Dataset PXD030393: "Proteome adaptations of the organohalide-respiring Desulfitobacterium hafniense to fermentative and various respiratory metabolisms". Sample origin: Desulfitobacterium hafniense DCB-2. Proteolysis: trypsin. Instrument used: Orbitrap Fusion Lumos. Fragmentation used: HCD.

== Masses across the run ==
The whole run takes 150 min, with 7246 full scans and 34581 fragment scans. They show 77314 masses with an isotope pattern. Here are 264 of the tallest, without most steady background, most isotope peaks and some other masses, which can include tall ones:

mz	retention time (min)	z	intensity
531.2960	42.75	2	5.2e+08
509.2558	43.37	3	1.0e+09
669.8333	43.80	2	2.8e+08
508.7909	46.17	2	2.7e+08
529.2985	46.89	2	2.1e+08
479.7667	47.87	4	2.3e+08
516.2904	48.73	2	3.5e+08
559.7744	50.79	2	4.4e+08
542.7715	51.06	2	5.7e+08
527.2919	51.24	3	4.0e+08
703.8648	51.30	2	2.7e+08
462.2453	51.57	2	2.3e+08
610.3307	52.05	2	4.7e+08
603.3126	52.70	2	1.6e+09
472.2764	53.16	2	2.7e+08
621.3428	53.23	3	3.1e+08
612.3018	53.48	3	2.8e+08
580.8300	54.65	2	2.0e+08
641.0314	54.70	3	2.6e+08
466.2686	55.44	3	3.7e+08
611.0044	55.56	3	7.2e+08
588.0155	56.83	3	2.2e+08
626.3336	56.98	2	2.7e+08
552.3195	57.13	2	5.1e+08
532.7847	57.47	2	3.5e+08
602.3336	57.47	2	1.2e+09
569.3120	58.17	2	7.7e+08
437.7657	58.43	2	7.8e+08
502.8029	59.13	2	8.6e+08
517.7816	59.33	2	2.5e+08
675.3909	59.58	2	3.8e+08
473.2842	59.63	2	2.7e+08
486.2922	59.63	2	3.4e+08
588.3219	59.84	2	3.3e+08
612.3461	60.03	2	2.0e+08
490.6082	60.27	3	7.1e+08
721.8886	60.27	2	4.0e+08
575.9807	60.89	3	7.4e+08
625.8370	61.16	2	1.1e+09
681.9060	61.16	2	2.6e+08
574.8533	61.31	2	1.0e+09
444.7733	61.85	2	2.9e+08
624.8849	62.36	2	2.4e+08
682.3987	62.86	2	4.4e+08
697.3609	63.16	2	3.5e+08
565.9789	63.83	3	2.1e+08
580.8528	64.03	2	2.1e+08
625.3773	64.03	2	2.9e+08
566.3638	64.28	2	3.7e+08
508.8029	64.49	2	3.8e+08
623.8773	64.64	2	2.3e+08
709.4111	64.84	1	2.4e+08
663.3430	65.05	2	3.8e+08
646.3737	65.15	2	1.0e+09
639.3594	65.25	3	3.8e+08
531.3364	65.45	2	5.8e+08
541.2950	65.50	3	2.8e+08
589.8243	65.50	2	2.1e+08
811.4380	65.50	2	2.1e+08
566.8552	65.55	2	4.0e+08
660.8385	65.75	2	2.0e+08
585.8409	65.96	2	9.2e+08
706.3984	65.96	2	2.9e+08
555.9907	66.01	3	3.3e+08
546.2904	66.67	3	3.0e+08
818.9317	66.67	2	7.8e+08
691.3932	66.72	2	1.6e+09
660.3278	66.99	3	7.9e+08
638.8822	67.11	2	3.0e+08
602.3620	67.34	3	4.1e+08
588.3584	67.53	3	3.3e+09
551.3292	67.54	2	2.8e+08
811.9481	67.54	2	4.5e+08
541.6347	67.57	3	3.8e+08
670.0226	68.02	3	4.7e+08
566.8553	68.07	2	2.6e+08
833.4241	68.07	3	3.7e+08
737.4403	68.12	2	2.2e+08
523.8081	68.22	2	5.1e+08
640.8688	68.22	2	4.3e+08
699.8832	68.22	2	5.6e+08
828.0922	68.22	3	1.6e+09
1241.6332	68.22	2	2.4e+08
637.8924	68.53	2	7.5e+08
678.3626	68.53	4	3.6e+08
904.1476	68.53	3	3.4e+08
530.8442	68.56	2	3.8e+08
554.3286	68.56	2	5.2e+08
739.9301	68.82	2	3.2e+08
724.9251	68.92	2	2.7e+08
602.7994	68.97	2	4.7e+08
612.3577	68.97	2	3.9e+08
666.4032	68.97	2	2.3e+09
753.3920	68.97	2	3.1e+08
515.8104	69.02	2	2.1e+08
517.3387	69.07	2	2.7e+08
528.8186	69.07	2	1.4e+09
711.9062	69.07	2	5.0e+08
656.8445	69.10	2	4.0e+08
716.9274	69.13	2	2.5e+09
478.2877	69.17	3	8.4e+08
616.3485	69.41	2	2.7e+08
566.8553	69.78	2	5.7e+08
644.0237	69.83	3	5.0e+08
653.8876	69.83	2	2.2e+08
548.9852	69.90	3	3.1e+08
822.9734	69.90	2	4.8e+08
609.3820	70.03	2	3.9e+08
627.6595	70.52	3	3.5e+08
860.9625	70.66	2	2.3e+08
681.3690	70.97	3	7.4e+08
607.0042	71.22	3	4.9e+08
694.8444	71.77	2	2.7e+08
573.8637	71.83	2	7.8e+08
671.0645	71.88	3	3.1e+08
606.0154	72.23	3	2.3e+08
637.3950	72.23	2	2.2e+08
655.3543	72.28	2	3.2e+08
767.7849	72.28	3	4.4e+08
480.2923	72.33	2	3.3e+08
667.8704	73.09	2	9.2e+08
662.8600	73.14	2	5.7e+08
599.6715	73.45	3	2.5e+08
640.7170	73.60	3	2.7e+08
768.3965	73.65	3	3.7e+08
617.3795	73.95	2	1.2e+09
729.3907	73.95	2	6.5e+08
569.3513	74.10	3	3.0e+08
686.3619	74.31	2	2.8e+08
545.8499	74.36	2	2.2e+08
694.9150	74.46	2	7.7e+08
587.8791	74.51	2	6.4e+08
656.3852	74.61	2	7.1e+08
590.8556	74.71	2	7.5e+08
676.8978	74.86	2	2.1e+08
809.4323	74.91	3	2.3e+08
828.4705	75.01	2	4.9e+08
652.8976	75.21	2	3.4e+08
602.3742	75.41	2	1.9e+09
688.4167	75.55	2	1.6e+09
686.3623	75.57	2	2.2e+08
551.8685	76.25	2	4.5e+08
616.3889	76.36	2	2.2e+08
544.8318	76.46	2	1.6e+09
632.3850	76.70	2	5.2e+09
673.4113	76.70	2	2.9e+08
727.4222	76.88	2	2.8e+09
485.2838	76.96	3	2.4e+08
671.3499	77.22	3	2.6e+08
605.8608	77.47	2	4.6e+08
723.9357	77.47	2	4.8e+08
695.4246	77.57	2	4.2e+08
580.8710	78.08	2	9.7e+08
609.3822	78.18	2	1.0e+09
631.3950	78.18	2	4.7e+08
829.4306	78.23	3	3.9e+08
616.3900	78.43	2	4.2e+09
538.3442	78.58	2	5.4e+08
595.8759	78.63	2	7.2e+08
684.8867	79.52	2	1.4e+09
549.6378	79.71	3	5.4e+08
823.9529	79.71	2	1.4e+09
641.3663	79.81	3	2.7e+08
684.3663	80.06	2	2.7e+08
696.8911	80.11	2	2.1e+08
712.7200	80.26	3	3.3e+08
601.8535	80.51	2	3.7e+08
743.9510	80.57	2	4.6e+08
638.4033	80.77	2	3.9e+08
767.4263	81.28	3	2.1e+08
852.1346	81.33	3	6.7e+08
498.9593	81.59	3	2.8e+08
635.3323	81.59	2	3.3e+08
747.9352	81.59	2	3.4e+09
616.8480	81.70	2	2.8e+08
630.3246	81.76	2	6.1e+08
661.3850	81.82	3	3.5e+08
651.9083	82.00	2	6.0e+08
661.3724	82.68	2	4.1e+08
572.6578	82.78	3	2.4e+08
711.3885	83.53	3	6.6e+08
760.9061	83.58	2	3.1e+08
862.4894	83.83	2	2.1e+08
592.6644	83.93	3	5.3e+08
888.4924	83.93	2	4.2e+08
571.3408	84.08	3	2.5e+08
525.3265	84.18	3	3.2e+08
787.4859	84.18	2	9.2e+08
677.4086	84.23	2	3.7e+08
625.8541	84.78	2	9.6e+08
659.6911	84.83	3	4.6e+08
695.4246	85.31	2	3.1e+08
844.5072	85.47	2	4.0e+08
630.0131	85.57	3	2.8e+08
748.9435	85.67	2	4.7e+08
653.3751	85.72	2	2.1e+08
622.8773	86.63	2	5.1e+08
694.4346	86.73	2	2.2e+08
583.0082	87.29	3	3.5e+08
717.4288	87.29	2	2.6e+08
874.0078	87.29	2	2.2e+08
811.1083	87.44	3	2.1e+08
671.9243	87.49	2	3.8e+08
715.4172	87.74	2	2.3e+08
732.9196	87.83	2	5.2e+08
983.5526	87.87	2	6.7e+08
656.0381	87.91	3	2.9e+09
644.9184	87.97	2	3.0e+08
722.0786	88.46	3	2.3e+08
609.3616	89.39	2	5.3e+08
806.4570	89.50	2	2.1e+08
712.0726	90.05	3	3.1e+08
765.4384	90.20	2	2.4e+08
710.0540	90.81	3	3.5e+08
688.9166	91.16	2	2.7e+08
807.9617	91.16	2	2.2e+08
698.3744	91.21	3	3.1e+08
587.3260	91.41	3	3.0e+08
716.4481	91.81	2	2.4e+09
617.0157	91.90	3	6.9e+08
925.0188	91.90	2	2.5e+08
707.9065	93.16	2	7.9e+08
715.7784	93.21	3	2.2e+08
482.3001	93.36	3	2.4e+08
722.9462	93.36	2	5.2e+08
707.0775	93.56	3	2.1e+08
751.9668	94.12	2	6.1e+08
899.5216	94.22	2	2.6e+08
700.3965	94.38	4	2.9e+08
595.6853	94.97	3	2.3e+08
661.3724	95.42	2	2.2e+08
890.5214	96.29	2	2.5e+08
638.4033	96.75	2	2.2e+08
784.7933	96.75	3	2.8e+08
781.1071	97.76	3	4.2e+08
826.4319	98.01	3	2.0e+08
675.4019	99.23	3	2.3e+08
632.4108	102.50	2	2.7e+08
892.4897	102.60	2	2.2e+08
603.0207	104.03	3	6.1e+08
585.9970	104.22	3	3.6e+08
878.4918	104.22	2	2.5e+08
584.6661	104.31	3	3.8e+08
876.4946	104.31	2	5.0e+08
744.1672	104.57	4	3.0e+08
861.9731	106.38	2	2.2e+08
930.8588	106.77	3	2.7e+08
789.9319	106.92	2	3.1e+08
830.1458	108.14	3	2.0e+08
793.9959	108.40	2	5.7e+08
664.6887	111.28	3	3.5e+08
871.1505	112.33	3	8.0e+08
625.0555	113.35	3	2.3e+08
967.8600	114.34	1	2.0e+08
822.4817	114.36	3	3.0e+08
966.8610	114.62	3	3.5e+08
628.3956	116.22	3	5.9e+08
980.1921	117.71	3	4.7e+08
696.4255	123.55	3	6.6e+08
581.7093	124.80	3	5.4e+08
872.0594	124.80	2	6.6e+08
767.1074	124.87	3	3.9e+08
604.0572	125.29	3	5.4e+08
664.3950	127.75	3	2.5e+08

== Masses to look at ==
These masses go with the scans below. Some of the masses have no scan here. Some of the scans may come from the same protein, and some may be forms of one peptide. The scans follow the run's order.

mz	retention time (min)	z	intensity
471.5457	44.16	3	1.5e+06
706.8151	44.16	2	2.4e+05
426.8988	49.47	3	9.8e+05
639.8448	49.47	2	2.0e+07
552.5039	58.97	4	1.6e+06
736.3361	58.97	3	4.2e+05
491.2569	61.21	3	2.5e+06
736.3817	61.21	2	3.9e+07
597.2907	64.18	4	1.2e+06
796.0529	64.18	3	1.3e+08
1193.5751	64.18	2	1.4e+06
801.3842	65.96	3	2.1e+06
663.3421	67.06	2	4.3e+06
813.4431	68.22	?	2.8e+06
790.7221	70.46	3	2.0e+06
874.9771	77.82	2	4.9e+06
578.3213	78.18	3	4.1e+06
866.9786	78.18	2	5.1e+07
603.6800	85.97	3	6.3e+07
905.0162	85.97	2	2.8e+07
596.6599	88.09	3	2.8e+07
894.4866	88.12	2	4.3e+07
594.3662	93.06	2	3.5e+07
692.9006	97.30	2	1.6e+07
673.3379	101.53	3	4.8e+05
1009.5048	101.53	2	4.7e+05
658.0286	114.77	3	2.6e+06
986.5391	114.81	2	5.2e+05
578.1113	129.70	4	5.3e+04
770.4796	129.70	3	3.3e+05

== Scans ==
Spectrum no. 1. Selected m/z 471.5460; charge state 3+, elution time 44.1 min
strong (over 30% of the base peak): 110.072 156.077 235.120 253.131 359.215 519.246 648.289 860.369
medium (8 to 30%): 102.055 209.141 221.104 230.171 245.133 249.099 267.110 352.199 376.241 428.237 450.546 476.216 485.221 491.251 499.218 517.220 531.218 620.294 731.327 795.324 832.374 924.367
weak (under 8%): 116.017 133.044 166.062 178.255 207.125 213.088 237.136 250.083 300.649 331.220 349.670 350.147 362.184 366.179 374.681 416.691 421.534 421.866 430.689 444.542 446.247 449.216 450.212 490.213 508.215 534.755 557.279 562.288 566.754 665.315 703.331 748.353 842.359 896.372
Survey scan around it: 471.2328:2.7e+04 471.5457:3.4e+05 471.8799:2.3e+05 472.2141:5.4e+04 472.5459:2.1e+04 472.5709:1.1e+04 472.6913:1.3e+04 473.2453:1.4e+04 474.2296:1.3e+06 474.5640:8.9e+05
Fragment ions: 156.077: y1 +H | 253.131: y2 +P | 352.199: y3 +V | 245.133: y4(2+) +H | 359.215: b1 +[TMT6plex]-E | 519.246: b2 +C[Carbamidomethyl] | 648.289: b3 +E | 795.324: b4 +M[Oxidation] | 924.367: b5 +E | 531.218: b6(2+) +H | 235.120: y2-18 | 300.649: y5-18(2+) | 731.327: b4-64 | 860.369: b5-64 | 331.220: a1 | 491.251: a2 | 620.294: a3 | 896.372: a5 | 450.212: p-64(3+) | 209.141: internal-HV-28 | 237.136: internal-HV | 249.099: internal-EH-18 | 267.110: internal-EH | 366.179: internal-EHV | 102.055: immonium E | 110.072: immonium H | 133.044: immonium C(cam) | 230.171: intact tag | 450.546: p-64(3+)+i
Assignment: [TMT6plex]-EC[Carbamidomethyl]EM[Oxidation]EHVPH (prob. 99%)
Source protein: Glutamine--tRNA ligase (glnS, B8G0E0)

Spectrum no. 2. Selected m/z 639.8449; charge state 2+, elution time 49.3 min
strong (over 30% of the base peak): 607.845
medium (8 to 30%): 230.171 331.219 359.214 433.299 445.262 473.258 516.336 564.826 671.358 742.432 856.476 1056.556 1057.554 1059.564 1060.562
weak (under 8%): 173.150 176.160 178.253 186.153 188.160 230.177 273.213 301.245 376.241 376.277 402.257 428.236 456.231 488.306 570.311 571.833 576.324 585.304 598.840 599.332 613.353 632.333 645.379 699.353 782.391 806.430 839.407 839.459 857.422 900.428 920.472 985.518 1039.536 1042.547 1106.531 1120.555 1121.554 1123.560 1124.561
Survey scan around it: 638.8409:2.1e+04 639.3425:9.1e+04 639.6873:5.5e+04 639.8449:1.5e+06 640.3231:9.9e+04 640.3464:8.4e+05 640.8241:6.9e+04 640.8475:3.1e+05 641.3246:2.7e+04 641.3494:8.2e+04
Fragment ions: 376.277: y1 +K[TMT6plex] | 433.299: y2 +G | 806.430: y5 +PEM[Oxidation] | 920.472: y6 +N | 359.214: b1 +[TMT6plex]-E | 473.258: b2 +N | 570.311: b3 +P | 699.353: b4 +E | 516.336: y3-64 | 645.379: y4-64 | 742.432: y5-64 | 856.476: y6-64 | 456.231: b2-17 | 782.391: b5-64 | 839.407: b6-64 | 331.219: a1 | 445.262: a2 | 671.358: a4 | 607.845: p-64(2+) | 230.171: intact tag
Assignment: [TMT6plex]-ENPEM[Oxidation]GK[TMT6plex] (prob. 99%)
Source protein: Glutamine--tRNA ligase (glnS, B8G0E0)

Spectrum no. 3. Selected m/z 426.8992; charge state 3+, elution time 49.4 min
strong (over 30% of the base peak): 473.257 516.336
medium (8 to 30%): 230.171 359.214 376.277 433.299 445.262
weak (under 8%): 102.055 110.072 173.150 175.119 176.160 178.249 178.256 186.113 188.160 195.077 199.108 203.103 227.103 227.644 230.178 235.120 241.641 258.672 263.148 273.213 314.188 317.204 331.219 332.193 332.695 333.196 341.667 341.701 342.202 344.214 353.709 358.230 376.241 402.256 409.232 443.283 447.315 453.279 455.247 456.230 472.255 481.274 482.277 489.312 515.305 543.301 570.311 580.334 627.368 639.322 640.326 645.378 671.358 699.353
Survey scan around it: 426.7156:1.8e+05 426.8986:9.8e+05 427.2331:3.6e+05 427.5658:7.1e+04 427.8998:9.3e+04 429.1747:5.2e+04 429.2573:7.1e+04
The same neutral mass as scan 2, in a different charge state and at about the same time. Shared peaks include scan 2's b1, b2, b3, b4, y1 and y2.
Fragment ions: 376.277: y1 +K[TMT6plex] | 433.299: y2 +G | 580.334: y3 +M[Oxidation] | 359.214: b1 +[TMT6plex]-E | 473.257: b2 +N | 570.311: b3 +P | 699.353: b4 +E | 516.336: y3-64 | 645.378: y4-64 | 455.247: b2-18 | 456.230: b2-17 | 331.219: a1 | 445.262: a2 | 671.358: a4 | 199.108: internal-PE-28 | 227.103: internal-PE | 102.055: immonium E | 230.171: intact tag
Assignment: [TMT6plex]-ENPEM[Oxidation]GK[TMT6plex] (prob. 99%)
Source protein: Glutamine--tRNA ligase (glnS, B8G0E0)

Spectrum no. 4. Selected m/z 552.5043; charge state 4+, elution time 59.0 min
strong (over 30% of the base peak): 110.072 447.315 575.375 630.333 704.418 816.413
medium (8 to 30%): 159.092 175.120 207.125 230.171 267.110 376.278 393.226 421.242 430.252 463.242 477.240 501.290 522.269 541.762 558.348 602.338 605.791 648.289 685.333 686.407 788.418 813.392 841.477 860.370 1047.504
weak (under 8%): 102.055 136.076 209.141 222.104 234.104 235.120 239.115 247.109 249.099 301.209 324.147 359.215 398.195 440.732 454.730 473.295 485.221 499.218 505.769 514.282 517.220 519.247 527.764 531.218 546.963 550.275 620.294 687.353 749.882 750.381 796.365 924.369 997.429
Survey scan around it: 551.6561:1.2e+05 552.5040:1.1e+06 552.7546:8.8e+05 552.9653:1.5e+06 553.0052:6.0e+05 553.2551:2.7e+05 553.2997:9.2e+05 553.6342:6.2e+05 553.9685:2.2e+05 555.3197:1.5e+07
Against scan 1, the neutral mass is about 794.37 Da heavier. Recurring here: that scan's b1, b2, b3, b5 and b6(2+). Shifted by that mass: that scan's y2 to 1047.504 (y8 here).
Fragment ions: 175.120: y1 +R | 393.226: y3 +FA | 522.269: y4 +E | 685.333: y5 +Y | 813.392: y6 +Q | 1047.504: y8 +PH | 359.215: b1 +[TMT6plex]-E | 519.247: b2 +C[Carbamidomethyl] | 648.289: b3 +E | 924.369: b5 +M[Oxidation]E | 531.218: b6(2+) +H | 796.365: y6-17 | 398.195: y6-18(2+) | 860.370: b5-64 | 997.429: b6-64 | 620.294: a3 | 102.055: immonium E | 110.072: immonium H | 136.076: immonium Y | 230.171: intact tag
Assignment: [TMT6plex]-EC[Carbamidomethyl]EM[Oxidation]EHVPHQYEFAR (prob. 99%)
Source protein: Glutamine--tRNA ligase (glnS, B8G0E0)

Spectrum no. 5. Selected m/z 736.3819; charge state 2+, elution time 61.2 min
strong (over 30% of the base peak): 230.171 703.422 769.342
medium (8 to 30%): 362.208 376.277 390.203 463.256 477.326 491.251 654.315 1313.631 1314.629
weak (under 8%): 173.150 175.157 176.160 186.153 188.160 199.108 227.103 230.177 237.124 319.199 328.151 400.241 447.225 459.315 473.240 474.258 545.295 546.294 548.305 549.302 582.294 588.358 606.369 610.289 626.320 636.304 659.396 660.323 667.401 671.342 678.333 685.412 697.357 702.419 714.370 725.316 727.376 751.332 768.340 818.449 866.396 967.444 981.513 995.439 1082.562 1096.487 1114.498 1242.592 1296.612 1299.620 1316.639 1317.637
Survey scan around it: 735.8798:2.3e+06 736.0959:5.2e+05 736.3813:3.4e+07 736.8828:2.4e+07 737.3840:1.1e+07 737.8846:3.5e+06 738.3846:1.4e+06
Fragment ions: 376.277: y1 +K[TMT6plex] | 477.326: y2 +T | 606.369: y3 +E | 703.422: y4 +P | 818.449: y5 +D | 981.513: y6 +Y | 1082.562: y7 +T | 390.203: b1 +[TMT6plex]-C[Carbamidomethyl] | 491.251: b2 +T | 654.315: b3 +Y | 769.342: b4 +D | 866.396: b5 +P | 995.439: b6 +E | 1096.487: b7 +T | 459.315: y2-18 | 588.358: y3-18 | 685.412: y4-18 | 473.240: b2-18 | 636.304: b3-18 | 751.332: b4-18 | 362.208: a1 | 463.256: a2 | 626.320: a3 | 967.444: a6 | 727.376: p-18(2+) | 199.108: internal-PE-28 | 227.103: internal-PE | 328.151: internal-PET | 230.171: intact tag
Assignment: [TMT6plex]-C[Carbamidomethyl]TYDPETK[TMT6plex] (prob. 99%)
Source protein: Glutamine--tRNA ligase (glnS, B8G0E0)

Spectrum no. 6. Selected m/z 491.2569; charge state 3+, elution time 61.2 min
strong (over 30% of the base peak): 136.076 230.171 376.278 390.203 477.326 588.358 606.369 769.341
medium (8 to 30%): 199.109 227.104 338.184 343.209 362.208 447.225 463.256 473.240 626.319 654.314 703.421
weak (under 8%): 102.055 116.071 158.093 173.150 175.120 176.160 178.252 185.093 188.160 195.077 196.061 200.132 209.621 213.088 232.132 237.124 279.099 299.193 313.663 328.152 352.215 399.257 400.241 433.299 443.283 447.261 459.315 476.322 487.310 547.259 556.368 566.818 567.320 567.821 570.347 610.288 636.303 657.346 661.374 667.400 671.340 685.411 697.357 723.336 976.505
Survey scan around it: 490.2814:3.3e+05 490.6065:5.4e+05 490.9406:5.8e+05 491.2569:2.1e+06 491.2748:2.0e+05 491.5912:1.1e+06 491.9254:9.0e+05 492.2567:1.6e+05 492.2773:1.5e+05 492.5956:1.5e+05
The same neutral mass as scan 5, at another charge and at about the same time. Recurring here: that scan's b1, b3, b4, y1, y2, y3 and y4.
Fragment ions: 376.278: y1 +K[TMT6plex] | 477.326: y2 +T | 606.369: y3 +E | 703.421: y4 +P | 352.215: y4(2+) | 390.203: b1 +[TMT6plex]-C[Carbamidomethyl] | 654.314: b3 +TY | 769.341: b4 +D | 459.315: y2-18 | 588.358: y3-18 | 685.411: y4-18 | 343.209: y4-18(2+) | 473.240: b2-18 | 636.303: b3-18 | 362.208: a1 | 463.256: a2 | 626.319: a3 | 185.093: internal-DP-28 | 199.109: internal-PE-28 | 213.088: internal-DP | 227.104: internal-PE | 279.099: internal-YD | 328.152: internal-PET | 102.055: immonium E | 136.076: immonium Y | 230.171: intact tag
Assignment: [TMT6plex]-C[Carbamidomethyl]TYDPETK[TMT6plex] (prob. 99%)
Source protein: Glutamine--tRNA ligase (glnS, B8G0E0)

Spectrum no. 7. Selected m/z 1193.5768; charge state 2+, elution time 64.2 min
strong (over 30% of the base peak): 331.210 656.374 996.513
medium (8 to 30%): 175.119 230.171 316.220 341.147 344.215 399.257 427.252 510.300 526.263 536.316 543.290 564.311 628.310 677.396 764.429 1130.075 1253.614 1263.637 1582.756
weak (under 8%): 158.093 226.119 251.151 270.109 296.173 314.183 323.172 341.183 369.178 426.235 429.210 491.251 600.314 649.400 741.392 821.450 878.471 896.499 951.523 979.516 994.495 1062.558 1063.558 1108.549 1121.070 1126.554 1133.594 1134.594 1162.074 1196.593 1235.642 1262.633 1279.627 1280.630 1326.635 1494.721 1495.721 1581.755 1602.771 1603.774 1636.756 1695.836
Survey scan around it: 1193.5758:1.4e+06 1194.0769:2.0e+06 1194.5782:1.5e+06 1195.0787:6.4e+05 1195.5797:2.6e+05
Fragment ions: 175.119: y1 +R | 331.210: y3 +GV | 543.290: y5 +PD | 656.374: y6 +I | 996.513: y9 +PQD | 1196.593: y11 +AE | 344.215: b1 +[TMT6plex]-N | 491.251: b2 +M[Oxidation] | 628.310: b3 +H | 741.392: b4 +L | 158.093: y1-17 | 314.183: y3-17 | 429.210: y4-17 | 526.263: y5-17 | 1279.627: y12-64 | 1494.721: y15-64 | 1581.755: y16-64 | 427.252: b2-64 | 564.311: b3-64 | 677.396: b4-64 | 764.429: b5-64 | 821.450: b6-64 | 878.471: b7-64 | 979.516: b8-64 | 1126.554: b9-64 | 1326.635: b11-64 | 316.220: a1 | 600.314: a3 | 226.119: internal-PQ | 251.151: internal-HL | 270.109: internal-PDG | 341.147: internal-PQD | 369.178: internal-PDGV | 230.171: intact tag | 1280.630: y12-64+i | 1495.721: y15-64+i | 1582.756: y16-64+i
Assignment: [TMT6plex]-NM[Oxidation]HLSGGTM[Oxidation]AEPQDIPDGVR (prob. 99%)
Source protein: Glycine betaine methyltransferase (mtgB, Q24SP7)

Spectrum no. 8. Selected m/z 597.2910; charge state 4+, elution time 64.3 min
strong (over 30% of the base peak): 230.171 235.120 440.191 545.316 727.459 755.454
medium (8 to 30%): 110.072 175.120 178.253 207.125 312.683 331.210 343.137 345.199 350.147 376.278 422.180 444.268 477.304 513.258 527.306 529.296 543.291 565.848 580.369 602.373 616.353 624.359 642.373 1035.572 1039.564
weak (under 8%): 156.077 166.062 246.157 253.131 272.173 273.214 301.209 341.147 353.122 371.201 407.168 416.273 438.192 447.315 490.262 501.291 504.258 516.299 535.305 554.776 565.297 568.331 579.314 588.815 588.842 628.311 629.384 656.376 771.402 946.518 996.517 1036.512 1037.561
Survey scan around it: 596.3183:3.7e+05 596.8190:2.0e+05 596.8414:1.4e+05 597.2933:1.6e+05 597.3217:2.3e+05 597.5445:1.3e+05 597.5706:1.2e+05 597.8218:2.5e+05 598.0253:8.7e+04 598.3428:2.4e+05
Same neutral mass as scan 7, in a different charge state and at about the same time. Shared peaks include scan 7's b3, y1, y3, y5, y6 and y9.
Fragment ions: 175.120: y1 +R | 331.210: y3 +GV | 543.291: y5 +PD | 656.376: y6 +I | 771.402: y7 +D | 996.517: y9 +PQ | 628.311: b3 +[TMT6plex]-NM[Oxidation]H | 371.201: b4(2+) +L | 513.258: b8-18(2+) | 110.072: immonium H | 230.171: intact tag
Assignment: [TMT6plex]-NM[Oxidation]HLSGGTM[Oxidation]AEPQDIPDGVR (prob. 90%)
Source protein: Glycine betaine methyltransferase (mtgB, Q24SP7)

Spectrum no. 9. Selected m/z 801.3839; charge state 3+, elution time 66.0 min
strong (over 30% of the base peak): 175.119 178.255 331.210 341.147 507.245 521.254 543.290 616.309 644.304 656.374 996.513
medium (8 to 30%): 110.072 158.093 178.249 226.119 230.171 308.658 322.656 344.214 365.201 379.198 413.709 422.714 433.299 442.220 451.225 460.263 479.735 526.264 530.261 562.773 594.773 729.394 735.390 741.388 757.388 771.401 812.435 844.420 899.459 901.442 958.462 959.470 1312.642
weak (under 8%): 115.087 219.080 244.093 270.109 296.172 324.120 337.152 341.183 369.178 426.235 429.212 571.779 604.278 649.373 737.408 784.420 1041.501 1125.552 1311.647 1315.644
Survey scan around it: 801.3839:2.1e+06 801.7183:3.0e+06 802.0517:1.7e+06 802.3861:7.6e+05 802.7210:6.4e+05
Relative to scan 7, this peptide measures about 15.99 Da heavier. Recurring here: scan 7's b1, y1, y3, y5, y6 and y9. Moved by the same mass: that scan's b2 to 507.245, b3 to 644.304, b4 to 757.388.
Fragment ions: 175.119: y1 +R | 331.210: y3 +GV | 543.290: y5 +PD | 656.374: y6 +I | 771.401: y7 +D | 899.459: y8 +Q | 996.513: y9 +P | 1125.552: y10 +E | 344.214: b1 +[TMT6plex]-N | 507.245: b2 +M[Dioxidation] | 644.304: b3 +H | 322.656: b3(2+) | 757.388: b4 +L | 379.198: b4(2+) | 844.420: b5 +S | 422.714: b5(2+) | 901.442: b6 +G | 451.225: b6(2+) | 958.462: b7 +G | 479.735: b7(2+) | 530.261: b8(2+) +T | 158.093: y1-17 | 429.212: y4-17 | 526.264: y5-17 | 413.709: b5-18(2+) | 442.220: b6-18(2+) | 1041.501: b8-18 | 521.254: b8-18(2+) | 594.773: b9-18(2+) | 616.309: a3 | 729.394: a4 | 219.080: internal-M[Oxidation]A | 226.119: internal-PQ | 244.093: internal-QD | 270.109: internal-PDG | 341.147: internal-PQD | 369.178: internal-PDGV | 110.072: immonium H | 230.171: intact tag | 959.470: b7+i
Assignment: [TMT6plex]-NM[Dioxidation]HLSGGTM[Oxidation]AEPQDIPDGVR (prob. 90%)
Source protein: Glycine betaine methyltransferase (mtgB, Q24SP7)

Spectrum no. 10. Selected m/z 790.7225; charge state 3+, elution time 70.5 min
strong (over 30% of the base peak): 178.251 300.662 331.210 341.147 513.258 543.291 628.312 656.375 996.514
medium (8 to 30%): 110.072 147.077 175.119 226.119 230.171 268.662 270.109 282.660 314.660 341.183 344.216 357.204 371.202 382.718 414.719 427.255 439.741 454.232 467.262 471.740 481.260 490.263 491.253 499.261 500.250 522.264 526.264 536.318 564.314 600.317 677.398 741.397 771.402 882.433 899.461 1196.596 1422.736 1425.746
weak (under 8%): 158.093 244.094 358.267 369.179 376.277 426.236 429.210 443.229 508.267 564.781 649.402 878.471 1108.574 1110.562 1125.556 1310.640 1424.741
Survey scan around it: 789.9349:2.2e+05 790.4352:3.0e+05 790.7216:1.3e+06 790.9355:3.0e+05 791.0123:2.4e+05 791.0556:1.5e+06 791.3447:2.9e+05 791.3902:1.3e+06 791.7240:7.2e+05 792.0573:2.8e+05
Against scan 8, the neutral mass is about 15.99 Da lighter. The peaks in common include scan 8's b3, b4(2+), y1, y3, y5, y6, y7 and y9.
Fragment ions: 175.119: y1 +R | 331.210: y3 +GV | 543.291: y5 +PD | 656.375: y6 +I | 771.402: y7 +D | 899.461: y8 +Q | 996.514: y9 +P | 1125.556: y10 +E | 1196.596: y11 +A | 344.216: b1 +[TMT6plex]-N | 491.253: b2 +M[Oxidation] | 628.312: b3 +H | 314.660: b3(2+) | 741.397: b4 +L | 371.202: b4(2+) | 414.719: b5(2+) +S | 443.229: b6(2+) +G | 471.740: b7(2+) +G | 522.264: b8(2+) +T | 158.093: y1-17 | 429.210: y4-17 | 526.264: y5-17 | 882.433: y8-17 | 427.255: b2-64 | 564.314: b3-64 | 677.398: b4-64 | 878.471: b7-64 | 513.258: b8-18(2+) | 1110.562: b9-64 | 1310.640: b11-64 | 600.317: a3 | 226.119: internal-PQ | 244.094: internal-QD | 270.109: internal-PDG | 341.147: internal-PQD | 369.179: internal-PDGV | 454.232: internal-PQDI | 110.072: immonium H | 230.171: intact tag
Assignment: [TMT6plex]-NM[Oxidation]HLSGGTMAEPQDIPDGVR (prob. 99%)
Source protein: Glycine betaine methyltransferase (mtgB, Q24SP7)

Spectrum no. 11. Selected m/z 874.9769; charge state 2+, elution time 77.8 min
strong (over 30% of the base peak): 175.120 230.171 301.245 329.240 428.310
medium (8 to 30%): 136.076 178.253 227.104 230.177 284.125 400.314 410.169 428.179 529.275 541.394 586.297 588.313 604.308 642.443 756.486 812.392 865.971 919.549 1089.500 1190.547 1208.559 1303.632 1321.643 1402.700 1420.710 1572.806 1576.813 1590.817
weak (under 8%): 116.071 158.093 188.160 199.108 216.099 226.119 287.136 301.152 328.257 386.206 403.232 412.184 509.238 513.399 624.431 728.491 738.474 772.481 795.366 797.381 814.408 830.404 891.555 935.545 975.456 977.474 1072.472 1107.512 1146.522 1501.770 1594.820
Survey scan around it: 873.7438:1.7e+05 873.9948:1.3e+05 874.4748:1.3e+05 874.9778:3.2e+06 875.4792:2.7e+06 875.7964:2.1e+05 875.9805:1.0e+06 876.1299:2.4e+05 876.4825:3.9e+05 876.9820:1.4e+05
Fragment ions: 175.120: y1 +R | 403.232: y3 +VE | 588.313: y5 +GQ | 830.404: y7 +P[Oxidation]E | 1107.512: y9 +NY | 1208.559: y10 +T | 1321.643: y11 +I | 1420.710: y12 +V | 329.240: b1 +[TMT6plex]-V | 428.310: b2 +V | 541.394: b3 +I | 642.443: b4 +T | 756.486: b5 +N | 919.549: b6 +Y | 158.093: y1-17 | 287.136: y2-17 | 386.206: y3-17 | 812.392: y7-18 | 975.456: y8-18 | 1089.500: y9-18 | 1190.547: y10-18 | 1303.632: y11-18 | 1402.700: y12-18 | 624.431: b4-18 | 738.474: b5-18 | 301.245: a1 | 400.314: a2 | 513.399: a3 | 728.491: a5 | 891.555: a6 | 865.971: p-18(2+) | 216.099: internal-TN | 428.179: internal-P[Oxidation]EGQ | 136.076: immonium Y | 230.171: intact tag
Assignment: [TMT6plex]-VVITNYP[Oxidation]EGQVER (prob. 70%)
Source protein: Glutamine--tRNA ligase (glnS, B8G0E0), if the peptide is right

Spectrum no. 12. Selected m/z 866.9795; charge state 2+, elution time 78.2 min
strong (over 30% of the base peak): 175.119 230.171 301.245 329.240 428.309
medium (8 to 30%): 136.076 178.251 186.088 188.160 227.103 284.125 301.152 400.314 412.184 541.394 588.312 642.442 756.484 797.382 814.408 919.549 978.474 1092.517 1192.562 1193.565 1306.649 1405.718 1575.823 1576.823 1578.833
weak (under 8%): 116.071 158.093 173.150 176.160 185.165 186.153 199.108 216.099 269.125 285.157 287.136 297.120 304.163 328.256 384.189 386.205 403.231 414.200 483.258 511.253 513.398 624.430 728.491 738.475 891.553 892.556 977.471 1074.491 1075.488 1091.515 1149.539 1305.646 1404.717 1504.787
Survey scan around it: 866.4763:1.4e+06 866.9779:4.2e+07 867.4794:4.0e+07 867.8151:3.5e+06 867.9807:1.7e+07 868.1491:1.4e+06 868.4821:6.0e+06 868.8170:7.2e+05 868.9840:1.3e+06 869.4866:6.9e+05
Fragment ions: 175.119: y1 +R | 304.163: y2 +E | 403.231: y3 +V | 588.312: y5 +GQ | 814.408: y7 +PE | 977.471: y8 +Y | 1091.515: y9 +N | 1192.562: y10 +T | 1305.646: y11 +I | 1404.717: y12 +V | 329.240: b1 +[TMT6plex]-V | 428.309: b2 +V | 541.394: b3 +I | 642.442: b4 +T | 756.484: b5 +N | 919.549: b6 +Y | 158.093: y1-17 | 287.136: y2-17 | 386.205: y3-17 | 797.382: y7-17 | 1074.491: y9-17 | 624.430: b4-18 | 738.475: b5-18 | 301.245: a1 | 400.314: a2 | 513.398: a3 | 728.491: a5 | 891.553: a6 | 186.088: internal-GQ | 199.108: internal-PE-28 | 216.099: internal-TN | 227.103: internal-PE | 284.125: internal-PEG | 285.157: internal-GQV | 412.184: internal-PEGQ | 414.200: internal-EGQV | 511.253: internal-PEGQV | 136.076: immonium Y | 230.171: intact tag | 1075.488: y9-17+i
Assignment: [TMT6plex]-VVITNYPEGQVER (prob. 99%)
Source protein: Glutamine--tRNA ligase (glnS, B8G0E0)

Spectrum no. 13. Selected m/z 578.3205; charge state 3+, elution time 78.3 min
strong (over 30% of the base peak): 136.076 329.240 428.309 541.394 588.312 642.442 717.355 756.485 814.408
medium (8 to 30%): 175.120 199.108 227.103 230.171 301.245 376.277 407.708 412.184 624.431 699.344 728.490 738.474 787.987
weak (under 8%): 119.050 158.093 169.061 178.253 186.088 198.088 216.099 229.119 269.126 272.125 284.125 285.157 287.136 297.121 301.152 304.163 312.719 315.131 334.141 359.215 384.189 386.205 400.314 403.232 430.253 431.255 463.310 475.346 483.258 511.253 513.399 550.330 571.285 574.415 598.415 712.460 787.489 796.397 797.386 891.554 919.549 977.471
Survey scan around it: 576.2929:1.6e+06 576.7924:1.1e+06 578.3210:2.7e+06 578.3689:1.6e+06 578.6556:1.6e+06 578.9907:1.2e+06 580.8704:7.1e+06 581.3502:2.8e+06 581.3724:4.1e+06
Same neutral mass as scan 12, in a different charge state and at about the same time. Recurring here: scan 12's b5, b6, y1, y2, y3, y5, y7 and y8.
Fragment ions: 175.120: y1 +R | 304.163: y2 +E | 403.232: y3 +V | 588.312: y5 +GQ | 717.355: y6 +E | 814.408: y7 +P | 407.708: y7(2+) | 977.471: y8 +Y | 329.240: b1 +[TMT6plex]-V | 428.309: b2 +V | 541.394: b3 +I | 642.442: b4 +T | 756.485: b5 +N | 919.549: b6 +Y | 158.093: y1-17 | 287.136: y2-17 | 386.205: y3-17 | 571.285: y5-17 | 699.344: y6-18 | 796.397: y7-18 | 797.386: y7-17 | 624.431: b4-18 | 738.474: b5-18 | 301.245: a1 | 400.314: a2 | 513.399: a3 | 728.490: a5 | 891.554: a6 | 186.088: internal-GQ | 198.088: internal-TN-18 | 199.108: internal-PE-28 | 216.099: internal-TN | 227.103: internal-PE | 229.119: internal-VE | 284.125: internal-PEG | 285.157: internal-GQV | 297.121: internal-EGQ-18 | 315.131: internal-EGQ | 412.184: internal-PEGQ | 511.253: internal-PEGQV | 136.076: immonium Y | 230.171: intact tag
Assignment: [TMT6plex]-VVITNYPEGQVER (prob. 99%)
Source protein: Glutamine--tRNA ligase (glnS, B8G0E0)

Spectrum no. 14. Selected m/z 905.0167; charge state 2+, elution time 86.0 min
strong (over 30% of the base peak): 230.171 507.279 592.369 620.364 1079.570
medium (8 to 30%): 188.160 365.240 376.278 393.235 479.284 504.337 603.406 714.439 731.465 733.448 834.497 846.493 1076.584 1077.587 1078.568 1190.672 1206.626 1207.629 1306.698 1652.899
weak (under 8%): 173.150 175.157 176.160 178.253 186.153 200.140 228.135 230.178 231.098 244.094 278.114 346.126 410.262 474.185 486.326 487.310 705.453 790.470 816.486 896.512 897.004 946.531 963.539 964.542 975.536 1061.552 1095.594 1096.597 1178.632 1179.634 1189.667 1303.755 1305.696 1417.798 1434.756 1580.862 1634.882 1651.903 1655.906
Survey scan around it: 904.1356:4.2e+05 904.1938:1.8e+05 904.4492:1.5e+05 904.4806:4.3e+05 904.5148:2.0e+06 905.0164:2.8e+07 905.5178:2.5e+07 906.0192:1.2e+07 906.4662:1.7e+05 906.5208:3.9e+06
Fragment ions: 376.278: y1 +K[TMT6plex] | 504.337: y2 +Q | 603.406: y3 +V | 731.465: y4 +Q | 846.493: y5 +D | 975.536: y6 +E | 1076.584: y7 +T | 1189.667: y8 +L | 393.235: b1 +[TMT6plex]-Y | 507.279: b2 +N | 620.364: b3 +I | 733.448: b4 +L | 834.497: b5 +T | 963.539: b6 +E | 1078.568: b7 +D | 1206.626: b8 +Q | 1305.696: b9 +V | 486.326: y2-18 | 487.310: y2-17 | 714.439: y4-17 | 816.486: b5-18 | 365.240: a1 | 479.284: a2 | 592.369: a3 | 705.453: a4 | 1178.632: a8 | 200.140: internal-NI-28 | 228.135: internal-NI | 231.098: internal-TE | 244.094: internal-DQ | 346.126: internal-TED | 474.185: internal-TEDQ | 230.171: intact tag | 964.542: b6+i | 1077.587: y7+i
Assignment: [TMT6plex]-YNILTEDQVQK[TMT6plex] (prob. 99%)
Source protein: Glycine betaine methyltransferase (mtgB, Q24SP7)

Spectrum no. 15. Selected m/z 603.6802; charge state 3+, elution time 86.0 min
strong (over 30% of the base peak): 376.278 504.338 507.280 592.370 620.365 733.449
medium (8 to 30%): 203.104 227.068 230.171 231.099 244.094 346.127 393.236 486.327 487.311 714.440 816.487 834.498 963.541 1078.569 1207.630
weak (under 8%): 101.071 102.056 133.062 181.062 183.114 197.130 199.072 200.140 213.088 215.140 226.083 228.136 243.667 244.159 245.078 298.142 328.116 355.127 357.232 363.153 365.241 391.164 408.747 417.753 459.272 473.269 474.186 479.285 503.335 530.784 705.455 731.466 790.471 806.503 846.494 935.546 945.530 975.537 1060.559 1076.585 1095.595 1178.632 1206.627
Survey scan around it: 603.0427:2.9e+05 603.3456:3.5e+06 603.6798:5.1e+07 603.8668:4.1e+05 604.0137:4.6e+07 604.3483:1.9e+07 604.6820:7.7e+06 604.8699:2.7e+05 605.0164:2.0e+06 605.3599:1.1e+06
Same neutral mass as scan 14, at another charge and at about the same time. Shared peaks include scan 14's b7, b8, y1, y2, y4, y5, y6 and y7.
Fragment ions: 376.278: y1 +K[TMT6plex] | 504.338: y2 +Q | 731.466: y4 +QV | 846.494: y5 +D | 975.537: y6 +E | 1076.585: y7 +T | 393.236: b1 +[TMT6plex]-Y | 507.280: b2 +N | 620.365: b3 +I | 733.449: b4 +L | 834.498: b5 +T | 963.541: b6 +E | 1078.569: b7 +D | 1206.627: b8 +Q | 486.327: y2-18 | 487.311: y2-17 | 244.159: y2-17(2+) | 714.440: y4-17 | 816.487: b5-18 | 945.530: b6-18 | 1060.559: b7-18 | 365.241: a1 | 479.285: a2 | 592.370: a3 | 705.455: a4 | 806.503: a5 | 935.546: a6 | 1178.632: a8 | 197.130: internal-LT-18 | 200.140: internal-NI-28 | 203.104: internal-TE-28 | 213.088: internal-TE-18 | 215.140: internal-LT | 227.068: internal-ED-18 | 228.136: internal-NI | 231.099: internal-TE | 244.094: internal-DQ | 245.078: internal-ED | 328.116: internal-TED-18 | 346.127: internal-TED | 474.186: internal-TEDQ | 101.071: immonium Q | 102.056: immonium E | 230.171: intact tag | 1207.630: b8+i
Assignment: [TMT6plex]-YNILTEDQVQK[TMT6plex] (prob. 99%)
Source protein: Glycine betaine methyltransferase (mtgB, Q24SP7)

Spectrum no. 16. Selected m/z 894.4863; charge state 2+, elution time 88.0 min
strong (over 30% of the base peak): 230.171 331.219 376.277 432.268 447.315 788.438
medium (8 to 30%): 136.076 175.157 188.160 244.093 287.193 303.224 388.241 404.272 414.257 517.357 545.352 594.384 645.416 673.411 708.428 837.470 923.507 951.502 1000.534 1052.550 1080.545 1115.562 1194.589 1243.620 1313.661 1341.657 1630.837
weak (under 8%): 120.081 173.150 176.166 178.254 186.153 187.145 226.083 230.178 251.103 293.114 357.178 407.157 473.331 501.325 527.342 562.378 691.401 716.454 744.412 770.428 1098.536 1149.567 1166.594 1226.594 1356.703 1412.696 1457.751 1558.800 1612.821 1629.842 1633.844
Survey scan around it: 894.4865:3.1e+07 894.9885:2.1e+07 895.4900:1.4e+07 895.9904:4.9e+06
Fragment ions: 376.277: y1 +K[TMT6plex] | 447.315: y2 +A | 594.384: y3 +F | 708.428: y4 +N | 837.470: y5 +E | 1000.534: y6 +Y | 1115.562: y7 +D | 1243.620: y8 +Q | 1356.703: y9 +L | 1457.751: y10 +T | 331.219: b1 +[TMT6plex]-T | 432.268: b2 +T | 545.352: b3 +L | 673.411: b4 +Q | 788.438: b5 +D | 951.502: b6 +Y | 1080.545: b7 +E | 1194.589: b8 +N | 1341.657: b9 +F | 1412.696: b10 +A | 691.401: y4-17 | 1098.536: y7-17 | 1226.594: y8-17 | 414.257: b2-18 | 527.342: b3-18 | 770.428: b5-18 | 303.224: a1 | 404.272: a2 | 517.357: a3 | 645.416: a4 | 923.507: a6 | 1052.550: a7 | 1166.594: a8 | 1313.661: a9 | 244.093: internal-QD | 293.114: internal-YE | 357.178: internal-LQD | 407.157: internal-QDY | 120.081: immonium F | 136.076: immonium Y | 230.171: intact tag
Assignment: [TMT6plex]-TTLQDYENFAK[TMT6plex] (prob. 99%)
Source protein: Glycine betaine methyltransferase (mtgB, Q24SP7)

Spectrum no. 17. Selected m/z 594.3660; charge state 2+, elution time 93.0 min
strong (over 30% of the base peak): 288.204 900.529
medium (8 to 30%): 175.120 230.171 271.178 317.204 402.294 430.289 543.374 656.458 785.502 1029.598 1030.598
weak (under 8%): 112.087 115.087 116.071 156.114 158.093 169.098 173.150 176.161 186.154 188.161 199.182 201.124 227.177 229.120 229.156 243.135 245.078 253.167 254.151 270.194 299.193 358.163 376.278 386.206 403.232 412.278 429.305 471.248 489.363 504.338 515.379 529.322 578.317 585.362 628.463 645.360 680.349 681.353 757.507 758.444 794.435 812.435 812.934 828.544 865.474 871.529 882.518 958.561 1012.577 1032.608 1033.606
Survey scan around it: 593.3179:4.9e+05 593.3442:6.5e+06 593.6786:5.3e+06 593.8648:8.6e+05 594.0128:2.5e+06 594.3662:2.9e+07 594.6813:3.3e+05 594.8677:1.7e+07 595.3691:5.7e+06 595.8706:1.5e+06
Fragment ions: 175.120: y1 +R | 288.204: y2 +L | 403.232: y3 +D | 645.360: y5 +LE | 758.444: y6 +I | 871.529: y7 +I | 317.204: b1 +[TMT6plex]-S | 430.289: b2 +I | 543.374: b3 +I | 656.458: b4 +L | 785.502: b5 +E | 900.529: b6 +D | 158.093: y1-17 | 270.194: y2-18 | 271.178: y2-17 | 386.206: y3-17 | 412.278: b2-18 | 882.518: b6-18 | 402.294: a2 | 515.379: a3 | 628.463: a4 | 757.507: a5 | 585.362: p-18(2+) | 199.182: internal-II-28 | 201.124: internal-DL-28 | 227.177: internal-II | 229.120: internal-DL | 243.135: internal-LE | 245.078: internal-ED | 358.163: internal-LED | 471.248: internal-ILED | 112.087: immonium R-17 | 230.171: intact tag
Assignment: [TMT6plex]-SIILEDLR (prob. 99%)
Source protein: Glutamine--tRNA ligase (glnS, B8G0E0)

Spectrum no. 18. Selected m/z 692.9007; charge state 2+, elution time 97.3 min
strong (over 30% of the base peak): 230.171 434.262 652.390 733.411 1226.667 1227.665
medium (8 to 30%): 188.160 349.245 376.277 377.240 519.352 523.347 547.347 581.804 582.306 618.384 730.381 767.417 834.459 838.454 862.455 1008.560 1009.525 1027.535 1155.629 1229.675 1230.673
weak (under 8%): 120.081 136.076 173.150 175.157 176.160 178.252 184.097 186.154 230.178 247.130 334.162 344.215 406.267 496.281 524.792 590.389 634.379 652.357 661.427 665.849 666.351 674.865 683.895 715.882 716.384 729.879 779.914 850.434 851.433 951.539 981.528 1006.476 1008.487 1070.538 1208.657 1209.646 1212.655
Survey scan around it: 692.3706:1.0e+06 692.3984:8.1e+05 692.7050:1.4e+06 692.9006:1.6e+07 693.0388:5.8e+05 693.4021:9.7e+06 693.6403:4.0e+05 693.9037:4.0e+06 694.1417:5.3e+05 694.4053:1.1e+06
Fragment ions: 376.277: y1 +K[TMT6plex] | 523.347: y2 +F | 652.390: y3 +E | 767.417: y4 +D | 838.454: y5 +A | 951.539: y6 +L | 1008.560: y7 +G | 377.240: b1 +[TMT6plex]-F | 434.262: b2 +G | 547.347: b3 +L | 618.384: b4 +A | 733.411: b5 +D | 862.455: b6 +E | 1009.525: b7 +F | 634.379: y3-18 | 349.245: a1 | 406.267: a2 | 519.352: a3 | 590.389: a4 | 834.459: a6 | 981.528: a7 | 683.895: p-18(2+) | 120.081: immonium F | 230.171: intact tag
Assignment: [TMT6plex]-FGLADEFK[TMT6plex] (prob. 99%)
Source protein: Glutamine--tRNA ligase (glnS, B8G0E0)

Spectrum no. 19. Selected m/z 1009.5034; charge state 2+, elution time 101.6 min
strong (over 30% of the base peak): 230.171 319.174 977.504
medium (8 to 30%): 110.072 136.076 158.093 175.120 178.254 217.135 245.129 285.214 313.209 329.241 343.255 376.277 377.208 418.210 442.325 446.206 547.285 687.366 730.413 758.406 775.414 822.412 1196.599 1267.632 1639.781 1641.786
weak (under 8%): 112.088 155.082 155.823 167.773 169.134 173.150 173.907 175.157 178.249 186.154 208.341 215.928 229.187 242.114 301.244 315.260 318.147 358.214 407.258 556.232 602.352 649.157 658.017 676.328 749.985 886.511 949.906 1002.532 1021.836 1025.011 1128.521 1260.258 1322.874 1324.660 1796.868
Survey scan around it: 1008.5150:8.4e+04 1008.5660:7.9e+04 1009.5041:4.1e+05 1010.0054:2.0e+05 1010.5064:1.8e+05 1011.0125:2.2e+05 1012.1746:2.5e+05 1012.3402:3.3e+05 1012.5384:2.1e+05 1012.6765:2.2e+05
Fragment ions: 175.120: y1 +R | 319.174: y3 +GS | 547.285: y5 +LD | 676.328: y6 +E | 1196.599: y10 | 1267.632: y11 +A | 1324.660: y12 +G | 1641.786: y15 +PGY | 377.208: b1 +[TMT6plex]-M[Oxidation] | 822.412: b6 | 158.093: y1-17 | 687.366: b5-64 | 758.406: b6-64 | 1002.532: b8-64 | 977.504: p-64(2+) | 318.147: internal-PGY | 358.214: internal-PFI | 446.206: internal-PGYGA | 112.088: immonium R-17 | 136.076: immonium Y | 230.171: intact tag
Assignment: [TMT6plex]-M[Oxidation]PGYGAPFIYELDGSR (prob. 99%)
Source protein: Glycine betaine methyltransferase (mtgB, Q24SP7)

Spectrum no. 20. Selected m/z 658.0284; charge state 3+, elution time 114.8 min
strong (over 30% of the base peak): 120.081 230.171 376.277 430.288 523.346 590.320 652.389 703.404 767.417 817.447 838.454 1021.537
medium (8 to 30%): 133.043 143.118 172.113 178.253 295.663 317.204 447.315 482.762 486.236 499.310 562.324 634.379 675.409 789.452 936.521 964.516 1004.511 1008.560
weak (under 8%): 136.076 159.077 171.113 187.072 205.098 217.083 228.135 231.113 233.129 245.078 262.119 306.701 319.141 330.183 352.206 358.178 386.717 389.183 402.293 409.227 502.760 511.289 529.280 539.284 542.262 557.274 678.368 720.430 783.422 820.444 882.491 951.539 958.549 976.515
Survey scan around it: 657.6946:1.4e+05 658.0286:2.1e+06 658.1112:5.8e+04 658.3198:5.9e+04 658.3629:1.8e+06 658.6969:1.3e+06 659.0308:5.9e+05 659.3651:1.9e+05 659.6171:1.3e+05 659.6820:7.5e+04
Relative to scan 18, this peptide measures about 587.28 Da heavier. The peaks in common include that scan's y1, y2, y3, y4, y5, y6 and y7. Moved by the same mass: that scan's b1 to 964.516 (b6 here), b2 to 1021.537 (b7 here).
Fragment ions: 376.277: y1 +K[TMT6plex] | 523.346: y2 +F | 652.389: y3 +E | 767.417: y4 +D | 838.454: y5 +A | 951.539: y6 +L | 1008.560: y7 +G | 317.204: b1 +[TMT6plex]-S | 430.288: b2 +I | 590.320: b3 +C[Carbamidomethyl] | 703.404: b4 +L | 817.447: b5 +N | 964.516: b6 +F | 1021.537: b7 +G | 634.379: y3-18 | 820.444: y5-18 | 1004.511: b7-17 | 402.293: a2 | 562.324: a3 | 675.409: a4 | 789.452: a5 | 936.521: a6 | 143.118: internal-GL-28 | 159.077: internal-AD-28 | 171.113: internal-GL | 187.072: internal-AD | 205.098: internal-FG | 217.083: internal-DE-28 | 228.135: internal-LN | 245.078: internal-DE | 262.119: internal-NF | 319.141: internal-NFG | 120.081: immonium F | 133.043: immonium C(cam) | 230.171: intact tag
Assignment: [TMT6plex]-SIC[Carbamidomethyl]LNFGLADEFK[TMT6plex] (prob. 99%)
Source protein: Glutamine--tRNA ligase (glnS, B8G0E0)

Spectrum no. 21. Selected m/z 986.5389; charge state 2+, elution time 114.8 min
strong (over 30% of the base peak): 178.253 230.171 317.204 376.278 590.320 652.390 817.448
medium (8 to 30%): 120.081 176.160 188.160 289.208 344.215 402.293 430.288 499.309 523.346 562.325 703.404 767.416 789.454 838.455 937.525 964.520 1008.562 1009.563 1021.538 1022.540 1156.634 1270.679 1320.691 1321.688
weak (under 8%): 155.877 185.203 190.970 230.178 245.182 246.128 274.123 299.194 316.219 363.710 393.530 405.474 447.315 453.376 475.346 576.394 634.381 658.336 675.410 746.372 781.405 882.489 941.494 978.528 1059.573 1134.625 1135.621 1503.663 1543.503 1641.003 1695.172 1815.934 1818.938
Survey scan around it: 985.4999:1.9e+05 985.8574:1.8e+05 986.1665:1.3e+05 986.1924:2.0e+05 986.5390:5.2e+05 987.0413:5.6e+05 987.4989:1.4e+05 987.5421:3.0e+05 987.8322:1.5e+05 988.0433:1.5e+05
Same neutral mass as scan 20, in a different charge state and at about the same time. Shared peaks include that scan's b6, b7, y1, y2, y3, y4, y5 and y7.
Fragment ions: 376.278: y1 +K[TMT6plex] | 523.346: y2 +F | 652.390: y3 +E | 767.416: y4 +D | 838.455: y5 +A | 1008.562: y7 +GL | 317.204: b1 +[TMT6plex]-S | 430.288: b2 +I | 590.320: b3 +C[Carbamidomethyl] | 703.404: b4 +L | 817.448: b5 +N | 964.520: b6 +F | 1021.538: b7 +G | 1134.625: b8 +L | 1320.691: b10 +AD | 634.381: y3-18 | 289.208: a1 | 402.293: a2 | 562.325: a3 | 675.410: a4 | 789.454: a5 | 246.128: internal-IC[Carbamidomethyl]-28 | 274.123: internal-IC[Carbamidomethyl] | 120.081: immonium F | 230.171: intact tag | 1022.540: b7+i | 1135.621: b8+i | 1321.688: b10+i
Assignment: [TMT6plex]-SIC[Carbamidomethyl]LNFGLADEFK[TMT6plex] (prob. 99%)
Source protein: Glutamine--tRNA ligase (glnS, B8G0E0)

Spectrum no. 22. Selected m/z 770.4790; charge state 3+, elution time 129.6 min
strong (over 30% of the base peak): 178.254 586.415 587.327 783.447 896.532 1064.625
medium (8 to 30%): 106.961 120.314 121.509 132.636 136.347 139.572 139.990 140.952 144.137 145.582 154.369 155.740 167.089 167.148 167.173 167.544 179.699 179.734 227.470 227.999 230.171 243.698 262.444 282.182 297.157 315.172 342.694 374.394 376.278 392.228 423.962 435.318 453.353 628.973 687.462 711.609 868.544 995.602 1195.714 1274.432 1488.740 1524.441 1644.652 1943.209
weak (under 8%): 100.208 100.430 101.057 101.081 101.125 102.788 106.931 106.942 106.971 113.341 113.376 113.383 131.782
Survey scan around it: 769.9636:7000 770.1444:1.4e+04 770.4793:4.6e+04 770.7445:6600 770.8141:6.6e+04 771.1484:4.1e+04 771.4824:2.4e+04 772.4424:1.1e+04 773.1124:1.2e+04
Fragment ions: 376.278: y1 +K[TMT6plex] | 586.415: y3 +PL | 687.462: y4 +T | 587.327: b2 +[TMT6plex]-EK[Succinyl] | 342.694: b3(2+) +P | 783.447: b4 +V | 392.228: b4(2+) | 896.532: b5 +L | 995.602: b6 +V | 1195.714: b8 +SL | 1064.625: b7-18 | 868.544: a5 | 230.171: intact tag
Assignment: [TMT6plex]-EK[Succinyl]PVLVSLINSLTPLK[TMT6plex] (prob. 90%)
Source protein: Glycine betaine methyltransferase (mtgB, Q24SP7)

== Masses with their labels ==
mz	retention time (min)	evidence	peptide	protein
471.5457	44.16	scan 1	[TMT6plex]-EC[Carbamidomethyl]EM[Oxidation]EHVPH	glnS
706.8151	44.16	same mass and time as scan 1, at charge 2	[TMT6plex]-EC[Carbamidomethyl]EM[Oxidation]EHVPH	glnS
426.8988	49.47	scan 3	[TMT6plex]-ENPEM[Oxidation]GK[TMT6plex]	glnS
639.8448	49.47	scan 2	[TMT6plex]-ENPEM[Oxidation]GK[TMT6plex]	glnS
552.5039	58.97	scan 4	[TMT6plex]-EC[Carbamidomethyl]EM[Oxidation]EHVPHQYEFAR	glnS
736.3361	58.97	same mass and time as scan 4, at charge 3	[TMT6plex]-EC[Carbamidomethyl]EM[Oxidation]EHVPHQYEFAR	glnS
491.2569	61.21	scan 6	[TMT6plex]-C[Carbamidomethyl]TYDPETK[TMT6plex]	glnS
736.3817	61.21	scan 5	[TMT6plex]-C[Carbamidomethyl]TYDPETK[TMT6plex]	glnS
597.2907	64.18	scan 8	[TMT6plex]-NM[Oxidation]HLSGGTM[Oxidation]AEPQDIPDGVR	mtgB
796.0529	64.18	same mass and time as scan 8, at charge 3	[TMT6plex]-NM[Oxidation]HLSGGTM[Oxidation]AEPQDIPDGVR	mtgB
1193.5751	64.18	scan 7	[TMT6plex]-NM[Oxidation]HLSGGTM[Oxidation]AEPQDIPDGVR	mtgB
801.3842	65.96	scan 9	[TMT6plex]-NM[Dioxidation]HLSGGTM[Oxidation]AEPQDIPDGVR	mtgB
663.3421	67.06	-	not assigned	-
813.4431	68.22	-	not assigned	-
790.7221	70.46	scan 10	[TMT6plex]-NM[Oxidation]HLSGGTMAEPQDIPDGVR	mtgB
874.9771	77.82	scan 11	[TMT6plex]-VVITNYP[Oxidation]EGQVER (uncertain)	glnS, if the peptide is right
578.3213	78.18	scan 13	[TMT6plex]-VVITNYPEGQVER	glnS
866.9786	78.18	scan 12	[TMT6plex]-VVITNYPEGQVER	glnS
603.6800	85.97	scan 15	[TMT6plex]-YNILTEDQVQK[TMT6plex]	mtgB
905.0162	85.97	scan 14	[TMT6plex]-YNILTEDQVQK[TMT6plex]	mtgB
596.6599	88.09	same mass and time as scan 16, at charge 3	[TMT6plex]-TTLQDYENFAK[TMT6plex]	mtgB
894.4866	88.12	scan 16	[TMT6plex]-TTLQDYENFAK[TMT6plex]	mtgB
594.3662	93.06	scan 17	[TMT6plex]-SIILEDLR	glnS
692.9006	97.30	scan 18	[TMT6plex]-FGLADEFK[TMT6plex]	glnS
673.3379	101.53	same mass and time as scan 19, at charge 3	[TMT6plex]-M[Oxidation]PGYGAPFIYELDGSR	mtgB
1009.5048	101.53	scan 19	[TMT6plex]-M[Oxidation]PGYGAPFIYELDGSR	mtgB
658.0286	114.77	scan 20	[TMT6plex]-SIC[Carbamidomethyl]LNFGLADEFK[TMT6plex]	glnS
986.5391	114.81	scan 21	[TMT6plex]-SIC[Carbamidomethyl]LNFGLADEFK[TMT6plex]	glnS
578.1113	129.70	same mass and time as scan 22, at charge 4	[TMT6plex]-EK[Succinyl]PVLVSLINSLTPLK[TMT6plex]	mtgB
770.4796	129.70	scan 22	[TMT6plex]-EK[Succinyl]PVLVSLINSLTPLK[TMT6plex]	mtgB

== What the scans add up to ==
- Scans 1, 2, 3, 4, 5, 6, 12, 13, 17, 18, 20 and 21: 8 peptides of Glutamine--tRNA ligase (glnS, B8G0E0). These scans cover residues 13-20, 46-58, 245-259, 350-362, 370-376 and 435-442 of its 540 residues. Scan 11 may belong here too.
- Scans 7, 8, 9, 10, 14, 15, 16, 19 and 22: 5 peptides of Glycine betaine methyltransferase (mtgB, Q24SP7). These scans cover residues 8-18, 94-109, 112-122, 129-148 and 193-208 of its 479 residues.